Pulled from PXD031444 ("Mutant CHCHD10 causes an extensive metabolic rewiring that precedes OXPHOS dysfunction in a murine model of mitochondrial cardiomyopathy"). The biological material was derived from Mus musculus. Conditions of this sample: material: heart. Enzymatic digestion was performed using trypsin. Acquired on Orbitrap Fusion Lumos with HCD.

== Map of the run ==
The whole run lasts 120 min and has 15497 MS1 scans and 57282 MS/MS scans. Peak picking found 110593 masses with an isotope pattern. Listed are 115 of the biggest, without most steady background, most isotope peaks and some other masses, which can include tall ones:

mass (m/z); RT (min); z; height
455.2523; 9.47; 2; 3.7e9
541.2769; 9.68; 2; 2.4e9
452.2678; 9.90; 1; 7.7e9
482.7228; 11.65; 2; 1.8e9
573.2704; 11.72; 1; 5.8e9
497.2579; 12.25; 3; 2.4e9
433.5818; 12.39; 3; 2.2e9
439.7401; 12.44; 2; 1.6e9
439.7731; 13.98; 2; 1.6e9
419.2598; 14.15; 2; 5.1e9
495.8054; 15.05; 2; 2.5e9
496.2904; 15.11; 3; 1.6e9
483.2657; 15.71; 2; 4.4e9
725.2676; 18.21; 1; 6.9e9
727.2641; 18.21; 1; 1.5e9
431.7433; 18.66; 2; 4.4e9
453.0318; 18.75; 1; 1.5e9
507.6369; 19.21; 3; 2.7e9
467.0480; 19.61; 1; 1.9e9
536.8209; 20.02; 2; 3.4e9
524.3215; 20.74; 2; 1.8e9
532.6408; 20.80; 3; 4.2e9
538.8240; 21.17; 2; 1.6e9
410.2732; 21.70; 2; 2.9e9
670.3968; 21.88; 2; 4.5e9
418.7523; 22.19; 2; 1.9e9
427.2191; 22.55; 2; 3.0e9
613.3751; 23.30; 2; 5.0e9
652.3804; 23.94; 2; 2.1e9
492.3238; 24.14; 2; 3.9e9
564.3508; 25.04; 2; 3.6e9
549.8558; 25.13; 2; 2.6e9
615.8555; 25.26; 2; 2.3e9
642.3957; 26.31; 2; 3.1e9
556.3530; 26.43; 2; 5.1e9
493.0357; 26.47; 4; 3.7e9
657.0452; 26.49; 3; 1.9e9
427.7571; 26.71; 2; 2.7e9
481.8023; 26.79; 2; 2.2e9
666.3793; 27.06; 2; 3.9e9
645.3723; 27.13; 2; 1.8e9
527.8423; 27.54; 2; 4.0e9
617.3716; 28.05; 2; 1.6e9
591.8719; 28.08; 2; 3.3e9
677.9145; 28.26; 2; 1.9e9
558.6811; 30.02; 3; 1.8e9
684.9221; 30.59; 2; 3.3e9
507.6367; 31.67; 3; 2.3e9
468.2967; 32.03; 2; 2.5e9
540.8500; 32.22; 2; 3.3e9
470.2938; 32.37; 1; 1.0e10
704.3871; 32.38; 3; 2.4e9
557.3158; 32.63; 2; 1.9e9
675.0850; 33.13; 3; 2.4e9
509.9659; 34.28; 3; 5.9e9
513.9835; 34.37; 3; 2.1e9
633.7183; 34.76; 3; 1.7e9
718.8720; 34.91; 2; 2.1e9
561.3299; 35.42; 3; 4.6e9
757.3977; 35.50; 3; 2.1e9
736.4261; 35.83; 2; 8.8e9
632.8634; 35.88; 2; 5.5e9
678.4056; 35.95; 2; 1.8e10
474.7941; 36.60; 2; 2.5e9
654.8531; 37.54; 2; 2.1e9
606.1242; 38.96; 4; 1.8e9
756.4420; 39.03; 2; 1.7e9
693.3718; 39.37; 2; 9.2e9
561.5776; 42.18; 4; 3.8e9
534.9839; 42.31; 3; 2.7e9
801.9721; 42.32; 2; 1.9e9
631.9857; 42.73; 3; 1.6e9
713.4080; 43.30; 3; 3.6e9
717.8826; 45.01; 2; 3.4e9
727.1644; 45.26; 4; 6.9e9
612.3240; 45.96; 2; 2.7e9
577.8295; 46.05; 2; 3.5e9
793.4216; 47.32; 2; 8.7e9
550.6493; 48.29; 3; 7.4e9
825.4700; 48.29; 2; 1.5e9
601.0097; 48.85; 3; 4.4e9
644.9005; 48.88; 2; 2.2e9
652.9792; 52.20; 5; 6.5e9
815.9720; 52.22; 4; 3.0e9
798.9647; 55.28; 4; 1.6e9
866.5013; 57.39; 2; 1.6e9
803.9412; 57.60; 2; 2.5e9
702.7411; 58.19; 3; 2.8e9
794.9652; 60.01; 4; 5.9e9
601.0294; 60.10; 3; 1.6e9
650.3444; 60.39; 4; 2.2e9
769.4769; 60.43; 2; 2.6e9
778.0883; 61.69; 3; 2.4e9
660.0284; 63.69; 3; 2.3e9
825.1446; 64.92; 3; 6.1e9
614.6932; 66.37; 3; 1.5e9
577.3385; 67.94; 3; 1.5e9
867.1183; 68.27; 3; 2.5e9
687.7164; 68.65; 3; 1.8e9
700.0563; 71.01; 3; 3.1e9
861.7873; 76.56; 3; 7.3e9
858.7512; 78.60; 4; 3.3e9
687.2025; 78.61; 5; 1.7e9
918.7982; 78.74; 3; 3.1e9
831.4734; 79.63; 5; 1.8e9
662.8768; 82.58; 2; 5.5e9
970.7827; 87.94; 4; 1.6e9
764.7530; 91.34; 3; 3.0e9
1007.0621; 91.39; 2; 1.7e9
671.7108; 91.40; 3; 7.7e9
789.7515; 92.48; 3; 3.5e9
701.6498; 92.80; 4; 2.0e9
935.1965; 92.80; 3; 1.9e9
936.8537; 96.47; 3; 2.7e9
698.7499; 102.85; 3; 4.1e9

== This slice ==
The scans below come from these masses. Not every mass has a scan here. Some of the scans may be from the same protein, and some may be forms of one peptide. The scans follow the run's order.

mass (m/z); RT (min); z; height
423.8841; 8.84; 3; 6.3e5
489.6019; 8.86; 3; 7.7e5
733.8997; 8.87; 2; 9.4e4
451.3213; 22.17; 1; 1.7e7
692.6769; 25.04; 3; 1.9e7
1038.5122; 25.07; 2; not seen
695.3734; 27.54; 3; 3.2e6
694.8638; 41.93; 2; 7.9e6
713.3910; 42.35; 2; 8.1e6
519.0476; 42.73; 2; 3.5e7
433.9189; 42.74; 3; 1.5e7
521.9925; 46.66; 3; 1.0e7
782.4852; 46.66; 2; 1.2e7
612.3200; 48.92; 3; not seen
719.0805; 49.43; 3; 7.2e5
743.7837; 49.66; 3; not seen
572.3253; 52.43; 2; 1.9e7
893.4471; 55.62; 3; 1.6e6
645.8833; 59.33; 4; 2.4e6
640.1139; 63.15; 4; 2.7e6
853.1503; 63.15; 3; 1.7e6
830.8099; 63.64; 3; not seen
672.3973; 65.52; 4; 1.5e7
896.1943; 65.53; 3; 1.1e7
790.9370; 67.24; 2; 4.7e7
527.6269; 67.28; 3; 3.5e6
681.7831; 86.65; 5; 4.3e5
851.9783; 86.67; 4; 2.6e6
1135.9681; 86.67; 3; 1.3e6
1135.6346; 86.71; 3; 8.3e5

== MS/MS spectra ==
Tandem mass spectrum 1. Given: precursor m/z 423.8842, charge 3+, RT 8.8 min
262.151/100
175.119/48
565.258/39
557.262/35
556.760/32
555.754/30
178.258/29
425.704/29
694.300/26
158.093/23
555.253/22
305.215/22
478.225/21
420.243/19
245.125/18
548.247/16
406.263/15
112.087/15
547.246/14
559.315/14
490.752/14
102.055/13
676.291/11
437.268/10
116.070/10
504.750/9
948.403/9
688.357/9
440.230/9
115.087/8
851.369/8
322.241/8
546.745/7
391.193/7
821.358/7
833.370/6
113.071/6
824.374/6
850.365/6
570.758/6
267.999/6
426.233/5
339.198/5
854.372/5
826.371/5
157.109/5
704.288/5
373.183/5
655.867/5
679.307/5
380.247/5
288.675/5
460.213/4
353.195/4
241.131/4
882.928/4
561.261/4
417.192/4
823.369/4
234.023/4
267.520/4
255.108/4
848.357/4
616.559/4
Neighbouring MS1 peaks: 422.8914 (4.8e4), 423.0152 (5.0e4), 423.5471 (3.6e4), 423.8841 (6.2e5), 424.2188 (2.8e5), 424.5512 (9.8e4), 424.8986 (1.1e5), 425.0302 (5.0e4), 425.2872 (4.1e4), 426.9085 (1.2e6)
Matched peaks:
175.119 y1 +R
262.151 y2 +S
391.193 y3 +E
478.225 y4 +S
565.258 y5 +S
694.300 y6 +E
425.704 y7(2+) +R
420.243 b1 +(tmtpro)-D
288.675 b2(2+) +R
353.195 b3(2+) +E
440.230 b5(2+) +SS
504.750 b6(2+) +E
157.109 y1-H2O
158.093 y1-NH3
245.125 y2-NH3
373.183 y3-H2O
460.213 y4-H2O
547.246 y5-H2O
676.291 y6-H2O
833.370 y7-NH3
417.192 y7-NH3(2+)
559.315 b2-NH3
688.357 b3-NH3
102.055 immonium E
112.087 immonium R-NH3
305.215 whole tag
Possible identities:
1. (tmtpro)-DRESSESR (confidence 0.99)
From: Nestin (Nes, Q6P5H2)

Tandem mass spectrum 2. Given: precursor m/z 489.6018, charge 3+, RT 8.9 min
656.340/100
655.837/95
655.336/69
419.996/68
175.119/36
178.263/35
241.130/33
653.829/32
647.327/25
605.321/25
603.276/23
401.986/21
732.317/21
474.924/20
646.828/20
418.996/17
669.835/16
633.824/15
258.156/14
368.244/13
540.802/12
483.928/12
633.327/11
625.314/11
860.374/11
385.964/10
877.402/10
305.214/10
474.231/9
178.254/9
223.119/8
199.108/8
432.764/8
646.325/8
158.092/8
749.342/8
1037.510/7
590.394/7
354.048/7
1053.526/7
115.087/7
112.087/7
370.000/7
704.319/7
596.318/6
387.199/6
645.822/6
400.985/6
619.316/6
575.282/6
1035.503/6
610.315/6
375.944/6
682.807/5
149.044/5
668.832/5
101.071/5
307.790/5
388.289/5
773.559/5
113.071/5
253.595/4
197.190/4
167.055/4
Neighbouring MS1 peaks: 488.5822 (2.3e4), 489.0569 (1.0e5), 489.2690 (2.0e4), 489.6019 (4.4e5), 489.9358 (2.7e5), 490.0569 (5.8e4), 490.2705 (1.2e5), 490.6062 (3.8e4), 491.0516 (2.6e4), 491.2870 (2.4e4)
Matched peaks:
175.119 y1 +R
368.244 y3(2+) +QK(tmtpro)
432.764 y4(2+) +E
540.802 y6(2+) +SE
605.321 y7(2+) +E
258.156 b2 +TR
387.199 b3 +E
474.231 b4 +S
603.276 b5 +E
732.317 b6 +E
860.374 b7 +Q
158.092 y1-NH3
590.394 y2-NH3
596.318 y7-H2O(2+)
241.130 b2-NH3
575.282 a5
704.319 a6
483.928 p-NH3(3+)
101.071 immonium Q
112.087 immonium R-NH3
305.214 whole tag
Possible identities:
1. TRESEEQK(tmtpro)R (confidence 0.99)
From: Glutamate dehydrogenase 1, mitochondrial (Glud1, P26443)

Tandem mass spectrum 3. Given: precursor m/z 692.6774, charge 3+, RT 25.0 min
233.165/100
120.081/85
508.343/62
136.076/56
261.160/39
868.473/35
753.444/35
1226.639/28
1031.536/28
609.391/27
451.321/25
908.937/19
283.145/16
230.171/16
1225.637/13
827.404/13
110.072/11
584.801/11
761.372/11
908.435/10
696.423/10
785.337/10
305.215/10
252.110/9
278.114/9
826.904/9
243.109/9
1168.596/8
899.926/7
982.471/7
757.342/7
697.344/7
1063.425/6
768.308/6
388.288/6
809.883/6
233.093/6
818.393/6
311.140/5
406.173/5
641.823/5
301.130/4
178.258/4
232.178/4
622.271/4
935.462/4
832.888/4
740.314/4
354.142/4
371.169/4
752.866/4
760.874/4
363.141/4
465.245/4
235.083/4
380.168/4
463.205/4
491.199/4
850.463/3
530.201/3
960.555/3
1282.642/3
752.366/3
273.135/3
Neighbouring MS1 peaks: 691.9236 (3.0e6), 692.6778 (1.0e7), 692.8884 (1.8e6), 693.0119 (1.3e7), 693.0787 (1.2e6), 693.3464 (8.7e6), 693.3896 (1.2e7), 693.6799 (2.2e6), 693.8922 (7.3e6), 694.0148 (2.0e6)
Matched peaks:
451.321 y1 +K(tmtpro)
508.343 y2 +G
609.391 y3 +T
696.423 y4 +S
753.444 y5 +G
868.473 y6 +D
1031.536 y7 +Y
1168.596 y8 +H
584.801 y8(2+)
1282.642 y9 +N
641.823 y9(2+)
826.904 y12(2+) +NQQ
261.160 b2 +IF
908.435 b7
850.463 y6-H2O
697.344 y10-NH3(2+)
760.874 y11-H2O(2+)
761.372 y11-NH3(2+)
818.393 y12-NH3(2+)
899.926 y13-NH3(2+)
233.165 a2
243.109 internal NQ
252.110 internal NH
273.135 internal HY-CO
278.114 internal YN
283.145 internal FY-CO
301.130 internal HY
311.140 internal FY
371.169 internal NQQ
380.168 internal QNH
406.173 internal YNQ
530.201 internal NHYD
110.072 immonium H
120.081 immonium F
136.076 immonium Y
305.215 whole tag
827.404 y12(2+) M+1
Possible identities:
1. IFYNQQNHYDGSTGK(tmtpro) (confidence 0.99)
From: Adiponectin (Adipoq, Q60994)

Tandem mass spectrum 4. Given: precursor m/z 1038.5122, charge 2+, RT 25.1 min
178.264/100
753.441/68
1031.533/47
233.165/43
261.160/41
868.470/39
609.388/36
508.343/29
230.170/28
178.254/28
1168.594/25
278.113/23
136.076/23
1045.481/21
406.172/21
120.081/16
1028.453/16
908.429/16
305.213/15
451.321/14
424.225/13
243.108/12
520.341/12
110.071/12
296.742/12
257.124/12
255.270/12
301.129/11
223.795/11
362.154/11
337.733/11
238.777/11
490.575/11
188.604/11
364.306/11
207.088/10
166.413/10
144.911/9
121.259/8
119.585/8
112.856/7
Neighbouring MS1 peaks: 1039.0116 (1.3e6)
The same neutral mass as scan 3, at another charge and at about the same time. Shared peaks include that scan's b7, y1, y2, y3, y5, y6, y7 and y8.
Matched peaks:
451.321 y1 +K(tmtpro)
508.343 y2 +G
609.388 y3 +T
753.441 y5 +GS
868.470 y6 +D
1031.533 y7 +Y
1168.594 y8 +H
261.160 b2 +IF
424.225 b3 +Y
908.429 b7
1045.481 b8 +H
1028.453 b8-NH3
233.165 a2
243.108 internal NQ
257.124 internal QQ
278.113 internal YN
301.129 internal HY
406.172 internal YNQ
110.071 immonium H
120.081 immonium F
136.076 immonium Y
305.213 whole tag
Possible identities:
1. IFYNQQNHYDGSTGK(tmtpro) (confidence 0.99)
From: Adiponectin (Adipoq, Q60994)

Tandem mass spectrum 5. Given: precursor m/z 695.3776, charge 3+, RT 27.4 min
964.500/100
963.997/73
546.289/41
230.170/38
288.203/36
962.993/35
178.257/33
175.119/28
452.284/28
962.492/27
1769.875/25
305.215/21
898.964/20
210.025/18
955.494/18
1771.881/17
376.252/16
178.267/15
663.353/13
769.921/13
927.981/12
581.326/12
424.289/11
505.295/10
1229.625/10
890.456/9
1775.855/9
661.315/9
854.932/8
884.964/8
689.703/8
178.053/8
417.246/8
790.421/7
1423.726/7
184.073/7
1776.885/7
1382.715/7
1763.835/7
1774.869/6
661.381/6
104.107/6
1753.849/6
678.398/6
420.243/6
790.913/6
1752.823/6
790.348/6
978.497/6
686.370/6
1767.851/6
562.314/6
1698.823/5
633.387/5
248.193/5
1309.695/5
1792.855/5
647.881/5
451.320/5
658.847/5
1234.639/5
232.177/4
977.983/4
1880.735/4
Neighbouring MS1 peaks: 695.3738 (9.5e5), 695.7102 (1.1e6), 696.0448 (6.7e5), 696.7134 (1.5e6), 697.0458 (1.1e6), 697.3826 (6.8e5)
Matched peaks:
175.119 y1 +R
288.203 y2 +L
417.246 y3 +E
546.289 y4 +E
661.315 y5 +D
790.348 y6 +E
1309.695 y8 +SK(tmtpro)
1423.726 y9 +N
790.421 y11(2+) +GV
854.932 y12(2+) +E
376.252 b1 +(tmtpro)-A
505.295 b2 +E
562.314 b3 +G
661.381 b4 +V
647.881 b7(2+) +NSK(tmtpro)
769.921 b9(2+) +ED
898.964 b11(2+) +EE
955.494 b12(2+) +L
890.456 b11-NH3(2+)
633.387 a4
689.703 p-NH3(3+)
305.215 whole tag
Possible identities:
1. (tmtpro)-AEGVNSK(tmtpro)EDEELR (confidence 0.99)
From: Translation initiation factor eIF2B subunit epsilon (Eif2b5, Q8CHW4)

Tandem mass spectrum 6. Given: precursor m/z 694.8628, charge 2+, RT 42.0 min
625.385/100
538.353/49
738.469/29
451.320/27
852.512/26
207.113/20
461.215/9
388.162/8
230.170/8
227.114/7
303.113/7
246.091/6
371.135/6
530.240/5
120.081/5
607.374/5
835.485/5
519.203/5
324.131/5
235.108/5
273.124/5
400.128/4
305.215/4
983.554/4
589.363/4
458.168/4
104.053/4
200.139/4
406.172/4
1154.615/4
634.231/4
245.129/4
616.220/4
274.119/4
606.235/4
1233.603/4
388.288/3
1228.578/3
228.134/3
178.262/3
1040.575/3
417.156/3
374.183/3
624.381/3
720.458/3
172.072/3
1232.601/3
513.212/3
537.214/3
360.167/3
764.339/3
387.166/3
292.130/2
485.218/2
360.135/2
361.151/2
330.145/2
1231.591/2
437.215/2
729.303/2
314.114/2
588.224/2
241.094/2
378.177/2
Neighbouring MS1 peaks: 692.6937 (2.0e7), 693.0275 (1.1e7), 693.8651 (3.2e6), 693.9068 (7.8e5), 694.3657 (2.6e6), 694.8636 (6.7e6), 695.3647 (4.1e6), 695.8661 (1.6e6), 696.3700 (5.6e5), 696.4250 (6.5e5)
Matched peaks:
451.320 y1 +K(tmtpro)
538.353 y2 +S
625.385 y3 +S
738.469 y4 +L
852.512 y5 +N
983.554 y6 +M
1040.575 y7 +G
1154.615 y9 +GG
235.108 b2 +SF
292.130 b3 +G
406.172 b5 +GG
537.214 b6 +M
764.339 b8 +NL
607.374 y3-H2O
720.458 y4-H2O
835.485 y5-NH3
274.119 b3-H2O
388.162 b5-H2O
519.203 b6-H2O
634.231 b7-NH3
207.113 a2
378.177 a5
172.072 internal GGG
200.139 internal NL-CO
228.134 internal NL
246.091 internal MN
303.113 internal GMN
360.135 internal GGMN
104.053 immonium M
120.081 immonium F
305.215 whole tag
Possible identities:
1. SFGGGMNLSSK(tmtpro) (confidence 0.99)
From: Mitochondrial-processing peptidase subunit beta (Pmpcb, Q9CXT8)

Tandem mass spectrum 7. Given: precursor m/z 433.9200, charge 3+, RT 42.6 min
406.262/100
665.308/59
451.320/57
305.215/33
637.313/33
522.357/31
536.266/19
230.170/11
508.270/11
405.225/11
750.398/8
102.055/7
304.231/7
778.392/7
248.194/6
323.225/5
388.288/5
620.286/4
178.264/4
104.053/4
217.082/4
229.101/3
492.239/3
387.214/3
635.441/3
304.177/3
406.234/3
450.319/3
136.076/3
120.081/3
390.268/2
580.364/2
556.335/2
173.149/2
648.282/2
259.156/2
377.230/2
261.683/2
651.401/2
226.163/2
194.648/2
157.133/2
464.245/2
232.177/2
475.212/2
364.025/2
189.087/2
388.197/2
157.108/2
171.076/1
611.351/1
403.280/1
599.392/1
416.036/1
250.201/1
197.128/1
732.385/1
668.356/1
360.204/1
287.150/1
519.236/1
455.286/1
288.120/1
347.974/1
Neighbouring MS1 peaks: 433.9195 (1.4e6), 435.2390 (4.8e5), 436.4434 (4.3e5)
Matched peaks:
451.320 y1 +K(tmtpro)
226.163 y1(2+)
522.357 y2 +A
261.683 y2(2+)
635.441 y3 +L
304.177 b2 +RF
405.225 b3 +T
536.266 b4 +M
665.308 b5 +E
778.392 b6 +L
287.150 b2-NH3
387.214 b3-H2O
388.197 b3-NH3
519.236 b4-NH3
648.282 b5-NH3
377.230 a3
508.270 a4
637.313 a5
750.398 a6
102.055 immonium E
104.053 immonium M
120.081 immonium F
305.215 whole tag
Possible identities:
1. RFTMELAK(tmtpro) (confidence 0.99)
From: Glutamate dehydrogenase 1, mitochondrial (Glud1, P26443)

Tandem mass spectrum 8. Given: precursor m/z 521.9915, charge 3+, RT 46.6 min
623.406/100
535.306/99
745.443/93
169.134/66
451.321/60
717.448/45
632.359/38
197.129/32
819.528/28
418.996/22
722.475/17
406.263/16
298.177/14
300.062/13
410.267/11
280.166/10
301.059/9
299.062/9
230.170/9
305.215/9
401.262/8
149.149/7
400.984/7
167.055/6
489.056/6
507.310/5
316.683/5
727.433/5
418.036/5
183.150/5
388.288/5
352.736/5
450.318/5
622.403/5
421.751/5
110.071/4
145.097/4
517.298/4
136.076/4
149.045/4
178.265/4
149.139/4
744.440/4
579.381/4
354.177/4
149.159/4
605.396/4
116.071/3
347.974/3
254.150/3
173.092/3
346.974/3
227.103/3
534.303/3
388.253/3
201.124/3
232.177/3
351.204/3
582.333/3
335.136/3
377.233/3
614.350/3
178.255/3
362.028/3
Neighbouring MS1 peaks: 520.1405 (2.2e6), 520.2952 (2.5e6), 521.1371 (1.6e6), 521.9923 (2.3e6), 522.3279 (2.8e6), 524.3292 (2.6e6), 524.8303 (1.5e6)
Matched peaks:
451.321 y1 +K(tmtpro)
623.406 y3 +TA
722.475 y4 +V
819.528 y5 +P
410.267 y5(2+)
406.263 b1 +(tmtpro)-T
535.306 b2 +E
632.359 b3 +P
745.443 b4 +I
605.396 y3-H2O
352.736 y4-H2O(2+)
401.262 y5-H2O(2+)
517.298 b2-H2O
614.350 b3-H2O
727.433 b4-H2O
507.310 a2
717.448 a4
145.097 internal TA-CO
169.134 internal PV-CO
173.092 internal TA
197.129 internal PV
201.124 internal VT
227.103 internal EP
280.166 internal PVT-H2O
298.177 internal PVT
305.215 whole tag
Possible identities:
1. (tmtpro)-TEPIPVTAK(tmtpro) (confidence 0.99)
From: Mitochondrial peptide methionine sulfoxide reductase (Msra, Q9D6Y7)

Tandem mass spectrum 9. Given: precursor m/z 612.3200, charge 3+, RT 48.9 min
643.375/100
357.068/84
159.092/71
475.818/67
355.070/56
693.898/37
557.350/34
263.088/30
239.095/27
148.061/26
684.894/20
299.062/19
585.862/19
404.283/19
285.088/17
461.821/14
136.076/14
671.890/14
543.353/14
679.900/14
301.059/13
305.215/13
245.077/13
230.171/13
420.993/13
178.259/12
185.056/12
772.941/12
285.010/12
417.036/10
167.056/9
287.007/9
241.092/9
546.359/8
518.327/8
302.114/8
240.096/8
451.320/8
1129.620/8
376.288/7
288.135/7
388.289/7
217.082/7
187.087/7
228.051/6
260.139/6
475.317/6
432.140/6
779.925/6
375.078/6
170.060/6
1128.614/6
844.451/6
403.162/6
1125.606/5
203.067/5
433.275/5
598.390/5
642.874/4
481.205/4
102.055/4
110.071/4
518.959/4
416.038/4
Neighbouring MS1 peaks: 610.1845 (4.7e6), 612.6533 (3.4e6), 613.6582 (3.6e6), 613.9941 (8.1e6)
Matched peaks:
148.061 y1 +E
263.088 y2 +D
404.283 b1 +(tmtpro)-V
518.327 b2 +N
475.818 b3(2+) +K(tmtpro)
557.350 b4(2+) +Y
585.862 b5(2+) +G
643.375 b6(2+) +D
693.898 b7(2+) +T
844.451 b9(2+) +WD
245.077 y2-H2O
684.894 b7-H2O(2+)
376.288 a1
217.082 internal DT
260.139 internal TW-CO
288.135 internal TW
302.114 internal WD
403.162 internal DTW
102.055 immonium E
136.076 immonium Y
159.092 immonium W
305.215 whole tag
Possible identities:
1. (tmtpro)-VNK(tmtpro)YGDTWDE (confidence 0.99)
From: OCIA domain-containing protein 1 (Ociad1, Q9CRD0)

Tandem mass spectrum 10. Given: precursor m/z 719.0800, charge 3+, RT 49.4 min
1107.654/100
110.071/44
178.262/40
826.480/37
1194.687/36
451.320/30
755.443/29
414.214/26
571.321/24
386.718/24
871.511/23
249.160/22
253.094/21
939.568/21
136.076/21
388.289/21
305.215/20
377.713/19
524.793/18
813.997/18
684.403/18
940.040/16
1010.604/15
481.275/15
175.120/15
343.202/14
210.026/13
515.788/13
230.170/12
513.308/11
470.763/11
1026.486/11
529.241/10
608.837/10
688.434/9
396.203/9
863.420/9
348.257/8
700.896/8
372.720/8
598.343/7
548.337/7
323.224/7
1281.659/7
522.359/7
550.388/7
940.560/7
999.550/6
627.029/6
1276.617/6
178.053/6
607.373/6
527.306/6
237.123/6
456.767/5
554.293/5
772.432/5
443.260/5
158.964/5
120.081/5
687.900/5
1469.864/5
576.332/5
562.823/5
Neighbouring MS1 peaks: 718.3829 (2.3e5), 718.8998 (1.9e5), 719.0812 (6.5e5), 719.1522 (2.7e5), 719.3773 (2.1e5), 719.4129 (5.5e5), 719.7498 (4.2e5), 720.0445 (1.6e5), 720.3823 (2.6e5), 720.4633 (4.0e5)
Matched peaks:
175.120 y1 +R
571.321 y5
684.403 y6 +L
755.443 y7 +A
826.480 y8 +A
939.568 y9 +I
1010.604 y10 +A
1107.654 y11 +P
1194.687 y12 +S
813.997 y13(2+) +K(tmtpro)
871.511 y14(2+) +D
940.040 y15(2+) +H
627.029 y15(3+)
414.214 b3 +YIH
529.241 b4 +D
481.275 b5(2+) +K(tmtpro)
524.793 b6(2+) +S
608.837 b8(2+) +PA
700.896 b10(2+) +IA
554.293 y5-NH3
396.203 b3-H2O
515.788 b6-H2O(2+)
249.160 a2
253.094 internal HD
548.337 internal DK(tmtpro)
688.434 internal K(tmtpro)SPA
772.432 internal HDK(tmtpro)S
110.071 immonium H
136.076 immonium Y
305.215 whole tag
Possible identities:
1. YIHDK(tmtpro)SPAIAALGPIER (confidence 0.99)
From: Mitochondrial-processing peptidase subunit beta (Pmpcb, Q9CXT8)

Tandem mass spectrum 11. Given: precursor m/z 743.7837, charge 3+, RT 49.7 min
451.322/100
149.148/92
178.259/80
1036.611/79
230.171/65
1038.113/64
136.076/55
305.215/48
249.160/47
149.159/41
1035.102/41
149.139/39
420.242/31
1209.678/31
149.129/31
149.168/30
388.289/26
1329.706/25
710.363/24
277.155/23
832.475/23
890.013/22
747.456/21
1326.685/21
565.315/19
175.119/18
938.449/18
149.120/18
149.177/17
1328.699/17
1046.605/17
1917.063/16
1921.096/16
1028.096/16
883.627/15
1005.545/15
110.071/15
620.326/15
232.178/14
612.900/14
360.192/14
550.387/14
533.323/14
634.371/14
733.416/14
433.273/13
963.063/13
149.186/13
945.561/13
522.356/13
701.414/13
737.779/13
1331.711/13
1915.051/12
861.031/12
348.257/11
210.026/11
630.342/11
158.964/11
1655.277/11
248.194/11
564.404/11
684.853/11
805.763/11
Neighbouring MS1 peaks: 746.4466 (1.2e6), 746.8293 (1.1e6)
Matched peaks:
451.322 y1 +K(tmtpro)
883.627 y2 +K(tmtpro)
612.900 y5(2+) +NQV
420.242 b1 +(tmtpro)-D
533.323 b2 +L
634.371 b3 +T
747.456 b4 +L
1005.545 b6 +EE
890.013 b10(2+)
1328.699 b9-H2O
737.779 p-H2O(3+)
305.215 whole tag
1329.706 b9-H2O M+1
Possible identities:
1. (tmtpro)-DLTLEENQVK(tmtpro)K(tmtpro) (confidence 0.85)
2. other (confidence 0.15)
From: Structural maintenance of chromosomes protein 1A (Smc1a, Q9CU62)

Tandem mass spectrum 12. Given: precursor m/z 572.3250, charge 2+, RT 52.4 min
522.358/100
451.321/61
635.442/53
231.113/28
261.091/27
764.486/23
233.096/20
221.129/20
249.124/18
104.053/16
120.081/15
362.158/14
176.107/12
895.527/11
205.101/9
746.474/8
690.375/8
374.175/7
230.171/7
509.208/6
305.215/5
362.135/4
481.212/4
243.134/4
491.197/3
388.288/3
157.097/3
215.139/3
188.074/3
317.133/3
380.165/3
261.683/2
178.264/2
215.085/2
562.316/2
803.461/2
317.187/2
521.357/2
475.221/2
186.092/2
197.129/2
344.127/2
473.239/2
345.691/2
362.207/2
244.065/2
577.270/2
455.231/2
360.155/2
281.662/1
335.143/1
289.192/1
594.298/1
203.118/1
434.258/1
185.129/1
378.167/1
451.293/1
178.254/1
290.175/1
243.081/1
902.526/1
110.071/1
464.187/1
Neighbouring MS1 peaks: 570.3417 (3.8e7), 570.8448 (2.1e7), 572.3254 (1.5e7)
Compared with scan 7, the neutral mass is about 156.10 Da lighter. Recurring here: that scan's y1, y2 and y3. Shifted by that mass: scan 7's b3 to 249.124 (b2 here), b4 to 380.165 (b3 here), b5 to 509.208 (b4 here).
Matched peaks:
451.321 y1 +K(tmtpro)
522.358 y2 +A
635.442 y3 +L
764.486 y4 +E
895.527 y5 +M
249.124 b2 +FT
380.165 b3 +M
509.208 b4 +E
746.474 y4-H2O
231.113 b2-H2O
362.158 b3-H2O
491.197 b4-H2O
221.129 a2
481.212 a4
185.129 internal LA
205.101 internal TM-CO
215.085 internal TM-H2O
215.139 internal EL-CO
233.096 internal TM
243.081 internal ME-H2O
243.134 internal EL
261.091 internal ME
374.175 internal MEL
475.221 internal TMEL
104.053 immonium M
120.081 immonium F
305.215 whole tag
Possible identities:
1. FTMELAK(tmtpro) (confidence 0.98)
From: Glutamate dehydrogenase 1, mitochondrial (Glud1, P26443)

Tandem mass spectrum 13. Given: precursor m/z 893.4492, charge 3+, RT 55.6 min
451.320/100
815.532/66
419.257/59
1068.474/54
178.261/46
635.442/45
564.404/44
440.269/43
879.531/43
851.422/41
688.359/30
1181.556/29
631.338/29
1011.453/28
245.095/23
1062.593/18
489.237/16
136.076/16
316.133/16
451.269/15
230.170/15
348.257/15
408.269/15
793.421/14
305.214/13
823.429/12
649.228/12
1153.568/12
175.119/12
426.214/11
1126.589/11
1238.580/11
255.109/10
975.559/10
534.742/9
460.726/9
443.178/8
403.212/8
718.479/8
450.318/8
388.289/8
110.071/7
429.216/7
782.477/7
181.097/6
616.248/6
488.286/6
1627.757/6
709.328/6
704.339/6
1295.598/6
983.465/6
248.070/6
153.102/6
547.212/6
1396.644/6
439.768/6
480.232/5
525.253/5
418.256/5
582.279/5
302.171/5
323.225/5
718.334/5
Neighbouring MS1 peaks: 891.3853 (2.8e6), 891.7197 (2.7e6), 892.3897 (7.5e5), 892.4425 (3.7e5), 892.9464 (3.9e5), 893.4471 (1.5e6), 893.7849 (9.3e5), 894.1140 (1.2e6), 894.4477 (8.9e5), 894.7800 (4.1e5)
Matched peaks:
451.320 y1 +K(tmtpro)
564.404 y2 +I
635.442 y3 +A
782.477 y4 +M(ox)
879.531 y5 +P
440.269 y5(2+)
1126.589 y7 +SC(cam)
419.257 b1 +(tmtpro)-N
631.338 b3 +PD
688.359 b4 +G
851.422 b5 +Y
1011.453 b6 +C(cam)
1068.474 b7 +G
1181.556 b8 +L
1238.580 b9 +G
1295.598 b10 +G
1396.644 b11 +T
718.479 y4-CH4SO
815.532 y5-CH4SO
408.269 y5-CH4SO(2+)
975.559 y6-CH4SO
1062.593 y7-CH4SO
823.429 a5
1153.568 a8
245.095 internal PM(ox)
248.070 internal SC(cam)
316.133 internal PM(ox)A
429.216 internal PM(ox)AI
136.076 immonium Y
305.214 whole tag
Possible identities:
1. (tmtpro)-NPDGYC(cam)GLGGTGVSC(cam)PM(ox)AIK(tmtpro) (confidence 0.99)
From: Mitochondrial peptide methionine sulfoxide reductase (Msra, Q9D6Y7)

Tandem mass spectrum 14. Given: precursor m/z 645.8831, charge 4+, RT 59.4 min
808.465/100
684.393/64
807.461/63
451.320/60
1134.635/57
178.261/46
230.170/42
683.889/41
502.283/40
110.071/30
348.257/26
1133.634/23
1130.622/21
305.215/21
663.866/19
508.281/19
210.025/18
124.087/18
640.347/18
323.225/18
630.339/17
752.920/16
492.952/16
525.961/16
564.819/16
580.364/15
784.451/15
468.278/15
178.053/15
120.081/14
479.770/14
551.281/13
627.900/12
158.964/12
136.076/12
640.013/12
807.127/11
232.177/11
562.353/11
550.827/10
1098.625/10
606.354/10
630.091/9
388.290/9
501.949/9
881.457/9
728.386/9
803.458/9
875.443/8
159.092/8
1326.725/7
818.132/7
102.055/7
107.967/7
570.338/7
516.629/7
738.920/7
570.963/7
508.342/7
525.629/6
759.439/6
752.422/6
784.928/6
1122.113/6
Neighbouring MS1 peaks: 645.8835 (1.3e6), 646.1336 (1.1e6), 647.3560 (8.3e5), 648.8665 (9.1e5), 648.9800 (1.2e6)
Matched peaks:
451.320 y1 +K(tmtpro)
580.364 y2 +E
627.900 y5(2+) +ELK(tmtpro)
551.281 b2 +(tmtpro)-MD
606.354 b5(2+) +K(tmtpro)VE
1326.725 b6 +D
663.866 b6(2+)
728.386 b7(2+) +E
784.928 b8(2+) +L
562.353 y2-H2O
102.055 immonium E
305.215 whole tag
Possible identities:
1. (tmtpro)-MDK(tmtpro)VEDELK(tmtpro)EK(tmtpro) (confidence 0.90)
From: Structural maintenance of chromosomes protein 1A (Smc1a, Q9CU62)

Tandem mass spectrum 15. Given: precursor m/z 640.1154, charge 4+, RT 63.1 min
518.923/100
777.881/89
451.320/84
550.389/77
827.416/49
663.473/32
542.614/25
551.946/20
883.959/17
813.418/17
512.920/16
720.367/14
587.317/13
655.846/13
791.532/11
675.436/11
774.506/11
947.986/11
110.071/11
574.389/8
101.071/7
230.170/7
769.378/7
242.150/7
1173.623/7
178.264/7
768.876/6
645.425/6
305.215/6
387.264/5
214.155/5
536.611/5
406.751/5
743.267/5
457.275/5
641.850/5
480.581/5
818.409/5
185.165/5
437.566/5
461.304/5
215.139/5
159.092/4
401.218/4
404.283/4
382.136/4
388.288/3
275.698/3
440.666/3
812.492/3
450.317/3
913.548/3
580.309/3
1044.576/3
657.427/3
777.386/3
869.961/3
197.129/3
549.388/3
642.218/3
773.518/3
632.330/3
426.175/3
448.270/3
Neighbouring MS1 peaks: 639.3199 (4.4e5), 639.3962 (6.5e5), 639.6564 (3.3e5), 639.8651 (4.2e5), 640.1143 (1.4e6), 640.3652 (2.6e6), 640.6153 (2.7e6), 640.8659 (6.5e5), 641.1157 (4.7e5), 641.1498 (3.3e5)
Matched peaks:
451.320 y1 +K(tmtpro)
550.389 y2 +V
275.698 y2(2+)
663.473 y3 +I
791.532 y4 +Q
404.283 b1 +(tmtpro)-V
461.304 b2 +G
574.389 b3 +L
675.436 b4 +T
812.492 b5 +H
406.751 b5(2+)
913.548 b6 +T
457.275 b6(2+)
1044.576 b7 +M
1173.623 b8 +E
587.317 b8(2+)
655.846 b9(2+) +H
437.566 b9(3+)
720.367 b10(2+) +E
480.581 b10(3+)
777.881 b11(2+) +D
518.923 b11(3+)
827.416 b12(2+) +V
551.946 b12(3+)
883.959 b13(2+) +I
947.986 b14(2+) +Q
632.330 b14(3+)
773.518 y4-H2O
774.506 y4-NH3
657.427 b4-H2O
448.270 b6-H2O(2+)
768.876 b11-H2O(2+)
818.409 b12-H2O(2+)
197.129 internal LT-H2O
214.155 internal IQ-CO
215.139 internal LT
242.150 internal IQ
382.136 internal HED
101.071 immonium Q
110.071 immonium H
305.215 whole tag
769.378 b11-H2O(2+) M+1
Possible identities:
1. (tmtpro)-VGLTHTMEHEDVIQIVK(tmtpro) (confidence 0.99)
From: Developmentally-regulated GTP-binding protein 2 (Drg2, Q9QXB9)

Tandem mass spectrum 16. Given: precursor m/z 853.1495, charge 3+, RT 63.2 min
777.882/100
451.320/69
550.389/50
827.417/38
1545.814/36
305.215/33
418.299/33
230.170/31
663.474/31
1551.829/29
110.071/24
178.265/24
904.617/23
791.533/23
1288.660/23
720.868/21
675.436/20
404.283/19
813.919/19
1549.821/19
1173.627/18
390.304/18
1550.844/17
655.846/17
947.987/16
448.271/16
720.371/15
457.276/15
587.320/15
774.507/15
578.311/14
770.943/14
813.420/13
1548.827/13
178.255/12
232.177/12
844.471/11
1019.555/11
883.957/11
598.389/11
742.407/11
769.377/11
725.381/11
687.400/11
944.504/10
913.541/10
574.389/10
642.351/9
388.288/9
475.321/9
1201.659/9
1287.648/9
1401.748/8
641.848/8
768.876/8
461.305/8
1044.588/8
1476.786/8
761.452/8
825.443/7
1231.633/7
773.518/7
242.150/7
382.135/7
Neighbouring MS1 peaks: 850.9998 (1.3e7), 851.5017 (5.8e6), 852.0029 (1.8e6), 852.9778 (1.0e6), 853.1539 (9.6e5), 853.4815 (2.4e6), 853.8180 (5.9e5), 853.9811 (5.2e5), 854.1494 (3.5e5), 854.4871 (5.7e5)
Same neutral mass as scan 15, at another charge and at about the same time. Recurring here: that scan's b11(2+), b12(2+), b13(2+), b14(2+), y1, y2, y3 and y4.
Matched peaks:
451.320 y1 +K(tmtpro)
550.389 y2 +V
663.474 y3 +I
791.533 y4 +Q
904.617 y5 +I
404.283 b1 +(tmtpro)-V
461.305 b2 +G
574.389 b3 +L
675.436 b4 +T
913.541 b6 +HT
457.276 b6(2+)
1044.588 b7 +M
1173.627 b8 +E
587.320 b8(2+)
655.846 b9(2+) +H
720.371 b10(2+) +E
777.882 b11(2+) +D
827.417 b12(2+) +V
883.957 b13(2+) +I
947.987 b14(2+) +Q
773.518 y4-H2O
774.507 y4-NH3
448.271 b6-H2O(2+)
578.311 b8-H2O(2+)
768.876 b11-H2O(2+)
242.150 internal IQ
382.135 internal HED
110.071 immonium H
305.215 whole tag
720.868 b10(2+) M+1
769.377 b11-H2O(2+) M+1
Possible identities:
1. (tmtpro)-VGLTHTMEHEDVIQIVK(tmtpro) (confidence 0.99)
From: Developmentally-regulated GTP-binding protein 2 (Drg2, Q9QXB9)

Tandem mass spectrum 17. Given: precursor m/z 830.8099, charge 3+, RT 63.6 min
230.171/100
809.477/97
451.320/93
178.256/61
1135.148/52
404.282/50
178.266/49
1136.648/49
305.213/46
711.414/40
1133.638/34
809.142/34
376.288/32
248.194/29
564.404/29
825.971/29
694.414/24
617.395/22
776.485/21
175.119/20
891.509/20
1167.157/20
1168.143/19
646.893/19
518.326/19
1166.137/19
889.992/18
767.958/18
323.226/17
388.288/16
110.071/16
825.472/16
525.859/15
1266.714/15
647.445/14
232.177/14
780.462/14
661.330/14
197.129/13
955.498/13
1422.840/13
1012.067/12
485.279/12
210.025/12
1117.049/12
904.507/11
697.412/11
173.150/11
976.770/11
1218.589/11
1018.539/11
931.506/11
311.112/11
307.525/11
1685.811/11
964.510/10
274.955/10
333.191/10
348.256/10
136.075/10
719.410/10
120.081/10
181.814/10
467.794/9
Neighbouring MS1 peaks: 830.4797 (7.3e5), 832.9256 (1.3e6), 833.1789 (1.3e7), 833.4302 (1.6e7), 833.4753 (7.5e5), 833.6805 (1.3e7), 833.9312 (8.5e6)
Matched peaks: none
Possible identities: unknown

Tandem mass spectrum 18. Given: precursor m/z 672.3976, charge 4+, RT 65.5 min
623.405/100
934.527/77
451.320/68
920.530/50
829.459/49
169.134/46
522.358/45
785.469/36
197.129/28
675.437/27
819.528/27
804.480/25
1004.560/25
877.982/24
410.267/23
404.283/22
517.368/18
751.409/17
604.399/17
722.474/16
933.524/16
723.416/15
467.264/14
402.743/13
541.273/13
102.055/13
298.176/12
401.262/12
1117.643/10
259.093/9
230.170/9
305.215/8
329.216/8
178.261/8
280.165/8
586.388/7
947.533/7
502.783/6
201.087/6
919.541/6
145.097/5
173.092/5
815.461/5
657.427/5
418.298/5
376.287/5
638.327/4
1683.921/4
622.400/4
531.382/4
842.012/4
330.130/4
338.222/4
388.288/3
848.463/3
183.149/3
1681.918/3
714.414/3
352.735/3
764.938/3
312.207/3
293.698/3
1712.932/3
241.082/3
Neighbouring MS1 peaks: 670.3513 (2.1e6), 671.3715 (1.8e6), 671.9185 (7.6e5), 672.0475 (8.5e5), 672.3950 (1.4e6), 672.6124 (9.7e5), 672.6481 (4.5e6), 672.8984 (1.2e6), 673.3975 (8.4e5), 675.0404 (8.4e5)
Against scan 8, this peptide measures about 1122.61 Da heavier. Shared peaks include scan 8's y1, y3, y4, y5 and y5(2+).
Matched peaks:
451.320 y1 +K(tmtpro)
522.358 y2 +A
623.405 y3 +T
312.207 y3(2+)
722.474 y4 +V
819.528 y5 +P
410.267 y5(2+)
785.469 y12(2+)
842.012 y13(2+) +L
404.283 b1 +(tmtpro)-V
517.368 b2 +I
604.399 b3 +S
675.437 b4 +A
804.480 b5 +E
933.524 b6 +E
1004.560 b7 +A
1117.643 b8 +L
714.414 b11(2+) +PGR
764.938 b12(2+) +T
829.459 b13(2+) +E
877.982 b14(2+) +P
934.527 b15(2+) +I
352.735 y4-H2O(2+)
401.262 y5-H2O(2+)
586.388 b3-H2O
657.427 b4-H2O
376.287 a1
145.097 internal TA-CO
169.134 internal PV-CO
173.092 internal TA
197.129 internal PV
201.087 internal AE
241.082 internal EE-H2O
259.093 internal EE
280.165 internal PVT-H2O
298.176 internal PVT
330.130 internal AEE
541.273 internal PGRTE
638.327 internal PGRTEP
102.055 immonium E
305.215 whole tag
Possible identities:
1. (tmtpro)-VISAEEALPGRTEPIPVTAK(tmtpro) (confidence 0.99)
From: Mitochondrial peptide methionine sulfoxide reductase (Msra, Q9D6Y7)

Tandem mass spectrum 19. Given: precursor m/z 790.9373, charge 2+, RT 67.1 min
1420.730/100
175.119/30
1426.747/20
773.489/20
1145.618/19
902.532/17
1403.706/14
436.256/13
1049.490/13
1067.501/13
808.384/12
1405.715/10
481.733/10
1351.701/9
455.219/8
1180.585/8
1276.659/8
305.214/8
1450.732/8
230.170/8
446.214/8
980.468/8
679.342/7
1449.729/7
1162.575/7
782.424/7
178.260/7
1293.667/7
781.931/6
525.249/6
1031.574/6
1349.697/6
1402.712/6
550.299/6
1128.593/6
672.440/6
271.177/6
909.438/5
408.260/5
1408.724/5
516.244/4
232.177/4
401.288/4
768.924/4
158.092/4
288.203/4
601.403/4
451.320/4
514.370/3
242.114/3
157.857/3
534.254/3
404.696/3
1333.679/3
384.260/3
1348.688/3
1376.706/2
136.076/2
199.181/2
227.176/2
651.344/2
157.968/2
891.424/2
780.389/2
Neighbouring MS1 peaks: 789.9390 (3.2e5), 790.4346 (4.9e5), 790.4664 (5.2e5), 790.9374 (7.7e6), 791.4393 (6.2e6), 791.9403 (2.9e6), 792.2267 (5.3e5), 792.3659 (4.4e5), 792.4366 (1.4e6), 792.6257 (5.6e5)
Matched peaks:
175.119 y1 +R
288.203 y2 +L
401.288 y3 +L
514.370 y4 +L
601.403 y5 +S
672.440 y6 +A
773.489 y7 +T
902.532 y8 +E
1031.574 y9 +E
1145.618 y10 +N
436.256 b1 +(tmtpro)-M
550.299 b2 +N
679.342 b3 +E
808.384 b4 +E
909.438 b5 +T
980.468 b6 +A
1067.501 b7 +S
1180.585 b8 +L
1293.667 b9 +L
158.092 y1-NH3
271.177 y2-NH3
384.260 y3-NH3
1128.593 y10-NH3
891.424 b5-H2O
1049.490 b7-H2O
1162.575 b8-H2O
408.260 a1
651.344 a3
780.389 a4
781.931 p-H2O(2+)
782.424 p-NH3(2+)
199.181 internal LL-CO
227.176 internal LL
305.214 whole tag
Possible identities:
1. (tmtpro)-MNEETASLLLR (confidence 0.99)
From: Carboxylesterase 1C (Ces1c, P23953)

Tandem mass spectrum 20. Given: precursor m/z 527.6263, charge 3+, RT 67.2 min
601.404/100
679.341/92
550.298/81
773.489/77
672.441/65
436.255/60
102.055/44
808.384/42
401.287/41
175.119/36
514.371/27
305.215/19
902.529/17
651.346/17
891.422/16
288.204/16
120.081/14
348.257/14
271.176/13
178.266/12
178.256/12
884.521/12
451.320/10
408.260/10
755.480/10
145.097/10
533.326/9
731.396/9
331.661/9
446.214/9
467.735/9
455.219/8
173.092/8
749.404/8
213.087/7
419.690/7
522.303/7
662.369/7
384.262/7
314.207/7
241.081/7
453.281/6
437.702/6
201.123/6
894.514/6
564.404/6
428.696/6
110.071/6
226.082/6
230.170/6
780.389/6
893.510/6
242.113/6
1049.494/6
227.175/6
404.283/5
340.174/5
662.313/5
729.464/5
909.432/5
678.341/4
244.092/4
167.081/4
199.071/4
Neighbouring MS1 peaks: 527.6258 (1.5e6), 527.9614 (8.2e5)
Same neutral mass as scan 19, at another charge and at about the same time. Recurring here: scan 19's y1, y2, y3, y4, y5, y6, y7 and y8.
Matched peaks:
175.119 y1 +R
288.204 y2 +L
401.287 y3 +L
514.371 y4 +L
601.404 y5 +S
672.441 y6 +A
773.489 y7 +T
902.529 y8 +E
436.255 b1 +(tmtpro)-M
550.298 b2 +N
679.341 b3 +E
808.384 b4 +E
909.432 b5 +T
271.176 y2-NH3
384.262 y3-NH3
755.480 y7-H2O
884.521 y8-H2O
662.313 b3-NH3
891.422 b5-H2O
1049.494 b7-H2O
408.260 a1
522.303 a2
651.346 a3
780.389 a4
145.097 internal TA-CO
173.092 internal TA
201.123 internal SL
226.082 internal NE-H2O
227.175 internal LL
244.092 internal NE
314.207 internal SLL
102.055 immonium E
305.215 whole tag
Possible identities:
1. (tmtpro)-MNEETASLLLR (confidence 0.99)
From: Carboxylesterase 1C (Ces1c, P23953)

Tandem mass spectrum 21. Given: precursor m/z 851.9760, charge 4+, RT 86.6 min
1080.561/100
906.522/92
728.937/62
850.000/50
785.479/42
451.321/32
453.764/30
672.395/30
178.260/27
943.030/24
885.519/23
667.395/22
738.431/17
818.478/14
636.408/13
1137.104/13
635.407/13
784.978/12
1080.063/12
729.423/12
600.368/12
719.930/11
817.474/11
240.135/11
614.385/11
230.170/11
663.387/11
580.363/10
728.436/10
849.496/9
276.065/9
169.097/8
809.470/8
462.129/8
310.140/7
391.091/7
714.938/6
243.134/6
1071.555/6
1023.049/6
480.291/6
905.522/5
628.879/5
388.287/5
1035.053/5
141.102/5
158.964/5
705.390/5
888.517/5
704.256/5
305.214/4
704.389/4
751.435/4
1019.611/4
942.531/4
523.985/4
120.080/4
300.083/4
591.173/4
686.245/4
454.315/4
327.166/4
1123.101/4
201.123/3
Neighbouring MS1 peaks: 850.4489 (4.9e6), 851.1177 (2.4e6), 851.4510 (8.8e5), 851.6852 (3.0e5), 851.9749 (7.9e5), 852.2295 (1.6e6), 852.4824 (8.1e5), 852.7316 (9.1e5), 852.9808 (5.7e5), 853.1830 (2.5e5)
Matched peaks:
451.321 y1 +K(tmtpro)
580.363 y2 +E
667.395 y3 +S
738.431 y4 +A
809.470 y5 +A
906.522 y6 +P
453.764 y6(2+)
1019.611 y7 +I
454.315 b3(2+) +(tmtpro)-AK(tmtpro)V
600.368 b5(2+) +YE
628.879 b6(2+) +G
672.395 b7(2+) +S
728.937 b8(2+) +I
785.479 b9(2+) +L
850.000 b10(2+) +E
885.519 b11(2+) +A
943.030 b12(2+) +D
1023.049 b13(2+) +C(cam)
1080.561 b14(2+) +D
1137.104 b15(2+) +I
888.517 y6-H2O
614.385 y9-H2O(2+)
663.387 b7-H2O(2+)
719.930 b8-H2O(2+)
1071.555 b14-H2O(2+)
141.102 internal PA-CO
169.097 internal PA
201.123 internal SI
240.135 internal PAA
243.134 internal LE
276.065 internal DC(cam)
327.166 internal PAAS
391.091 internal DC(cam)D
462.129 internal ADC(cam)D
305.214 whole tag
Possible identities:
1. (tmtpro)-AK(tmtpro)VYEGSILEADC(cam)DILIPAASEK(tmtpro) (confidence 0.99)
From: Glutamate dehydrogenase 1, mitochondrial (Glud1, P26443)

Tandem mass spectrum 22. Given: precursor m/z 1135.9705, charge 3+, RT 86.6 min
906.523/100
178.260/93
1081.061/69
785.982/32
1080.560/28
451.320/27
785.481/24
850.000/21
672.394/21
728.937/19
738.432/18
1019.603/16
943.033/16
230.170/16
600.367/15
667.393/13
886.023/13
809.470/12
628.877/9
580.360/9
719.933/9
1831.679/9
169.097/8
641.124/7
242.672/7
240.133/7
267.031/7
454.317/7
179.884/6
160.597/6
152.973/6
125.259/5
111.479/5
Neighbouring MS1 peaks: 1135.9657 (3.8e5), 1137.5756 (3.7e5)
Matched peaks:
451.320 y1 +K(tmtpro)
580.360 y2 +E
667.393 y3 +S
738.432 y4 +A
809.470 y5 +A
906.523 y6 +P
1019.603 y7 +I
454.317 b3(2+) +(tmtpro)-AK(tmtpro)V
600.367 b5(2+) +YE
628.877 b6(2+) +G
672.394 b7(2+) +S
728.937 b8(2+) +I
785.481 b9(2+) +L
850.000 b10(2+) +E
943.033 b12(2+) +AD
1080.560 b14(2+) +C(cam)D
719.933 b8-H2O(2+)
169.097 internal PA
240.133 internal PAA
785.982 b9(2+) M+1
1081.061 b14(2+) M+1
Possible identities:
1. (tmtpro)-AK(tmtpro)VYEGSILEADC(cam)DILIPAASEK(tmtpro) picked at isotope +1 (confidence 0.99)
From: Glutamate dehydrogenase 1, mitochondrial (Glud1, P26443)

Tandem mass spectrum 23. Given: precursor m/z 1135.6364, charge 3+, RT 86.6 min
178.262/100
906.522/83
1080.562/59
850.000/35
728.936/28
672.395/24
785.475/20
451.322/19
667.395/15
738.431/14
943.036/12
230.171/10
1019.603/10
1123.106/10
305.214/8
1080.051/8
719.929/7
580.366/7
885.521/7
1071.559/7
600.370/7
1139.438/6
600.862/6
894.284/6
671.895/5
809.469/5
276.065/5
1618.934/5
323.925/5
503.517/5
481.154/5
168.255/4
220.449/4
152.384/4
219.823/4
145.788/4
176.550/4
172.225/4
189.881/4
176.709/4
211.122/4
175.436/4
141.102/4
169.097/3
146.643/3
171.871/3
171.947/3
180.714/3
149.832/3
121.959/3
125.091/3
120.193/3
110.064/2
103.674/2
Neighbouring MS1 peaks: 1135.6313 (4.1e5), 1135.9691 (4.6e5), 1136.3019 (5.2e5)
Same neutral mass as scan 21, at another charge and at about the same time. The peaks in common include that scan's b14(2+), y1, y2, y3, y4, y5, y6 and y7.
Matched peaks:
451.322 y1 +K(tmtpro)
580.366 y2 +E
667.395 y3 +S
738.431 y4 +A
809.469 y5 +A
906.522 y6 +P
1019.603 y7 +I
600.370 b5(2+)
672.395 b7(2+) +GS
728.936 b8(2+) +I
785.475 b9(2+) +L
850.000 b10(2+) +E
885.521 b11(2+) +A
943.036 b12(2+) +D
1080.562 b14(2+) +C(cam)D
671.895 y10-H2O(2+)
719.929 b8-H2O(2+)
1071.559 b14-H2O(2+)
141.102 internal PA-CO
169.097 internal PA
276.065 internal DC(cam)
305.214 whole tag
Possible identities:
1. (tmtpro)-AK(tmtpro)VYEGSILEADC(cam)DILIPAASEK(tmtpro) (confidence 0.99)
From: Glutamate dehydrogenase 1, mitochondrial (Glud1, P26443)

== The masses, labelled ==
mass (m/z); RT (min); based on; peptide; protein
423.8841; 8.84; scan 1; (tmtpro)-DRESSESR; Nes
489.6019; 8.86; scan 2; TRESEEQK(tmtpro)R; Glud1
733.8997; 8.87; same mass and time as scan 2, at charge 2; TRESEEQK(tmtpro)R; Glud1
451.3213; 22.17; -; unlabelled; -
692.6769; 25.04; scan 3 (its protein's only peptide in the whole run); IFYNQQNHYDGSTGK(tmtpro); Adipoq (rests on one peptide)
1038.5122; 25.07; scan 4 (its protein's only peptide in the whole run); IFYNQQNHYDGSTGK(tmtpro); Adipoq (rests on one peptide)
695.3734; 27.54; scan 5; (tmtpro)-AEGVNSK(tmtpro)EDEELR; Eif2b5
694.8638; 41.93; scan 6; SFGGGMNLSSK(tmtpro); Pmpcb
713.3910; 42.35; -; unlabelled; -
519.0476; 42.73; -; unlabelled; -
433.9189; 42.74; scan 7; RFTMELAK(tmtpro); Glud1
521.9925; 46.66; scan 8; (tmtpro)-TEPIPVTAK(tmtpro); Msra
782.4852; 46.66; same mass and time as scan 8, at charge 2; (tmtpro)-TEPIPVTAK(tmtpro); Msra
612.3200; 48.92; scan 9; (tmtpro)-VNK(tmtpro)YGDTWDE; Ociad1
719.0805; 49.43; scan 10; YIHDK(tmtpro)SPAIAALGPIER; Pmpcb
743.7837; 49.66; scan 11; (tmtpro)-DLTLEENQVK(tmtpro)K(tmtpro); Smc1a
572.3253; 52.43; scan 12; FTMELAK(tmtpro); Glud1
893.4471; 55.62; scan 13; (tmtpro)-NPDGYC(cam)GLGGTGVSC(cam)PM(ox)AIK(tmtpro); Msra
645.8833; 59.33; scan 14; (tmtpro)-MDK(tmtpro)VEDELK(tmtpro)EK(tmtpro); Smc1a
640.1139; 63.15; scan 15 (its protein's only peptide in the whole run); (tmtpro)-VGLTHTMEHEDVIQIVK(tmtpro); Drg2 (rests on one peptide)
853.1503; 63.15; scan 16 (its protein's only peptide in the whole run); (tmtpro)-VGLTHTMEHEDVIQIVK(tmtpro); Drg2 (rests on one peptide)
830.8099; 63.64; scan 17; unlabelled; -
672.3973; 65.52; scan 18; (tmtpro)-VISAEEALPGRTEPIPVTAK(tmtpro); Msra
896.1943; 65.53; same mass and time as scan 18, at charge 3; (tmtpro)-VISAEEALPGRTEPIPVTAK(tmtpro); Msra
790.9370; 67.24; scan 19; (tmtpro)-MNEETASLLLR; Ces1c
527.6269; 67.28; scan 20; (tmtpro)-MNEETASLLLR; Ces1c
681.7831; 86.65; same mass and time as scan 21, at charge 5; (tmtpro)-AK(tmtpro)VYEGSILEADC(cam)DILIPAASEK(tmtpro); Glud1
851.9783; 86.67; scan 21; (tmtpro)-AK(tmtpro)VYEGSILEADC(cam)DILIPAASEK(tmtpro); Glud1
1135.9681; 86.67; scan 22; (tmtpro)-AK(tmtpro)VYEGSILEADC(cam)DILIPAASEK(tmtpro) picked at isotope +1; Glud1
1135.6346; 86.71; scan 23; (tmtpro)-AK(tmtpro)VYEGSILEADC(cam)DILIPAASEK(tmtpro); Glud1

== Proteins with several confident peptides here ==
- Scans 2, 7, 12, 21, 22 and 23: 4 peptides of Glutamate dehydrogenase 1, mitochondrial (Glud1, P26443). These scans cover residues 91-99, 204-211 and 364-386 of its 558 residues.
- Scans 6 and 10: 2 peptides of Mitochondrial-processing peptidase subunit beta (Pmpcb, Q9CXT8). These scans cover residues 326-336 and 457-473 of its 489 residues.
- Scans 8, 13 and 18: 3 peptides of Mitochondrial peptide methionine sulfoxide reductase (Msra, Q9D6Y7). These scans cover residues 28-47 and 213-232 of its 233 residues.
- Scans 11 and 14: 2 peptides of Structural maintenance of chromosomes protein 1A (Smc1a, Q9CU62). These scans cover residues 256-266 and 364-374 of its 1233 residues.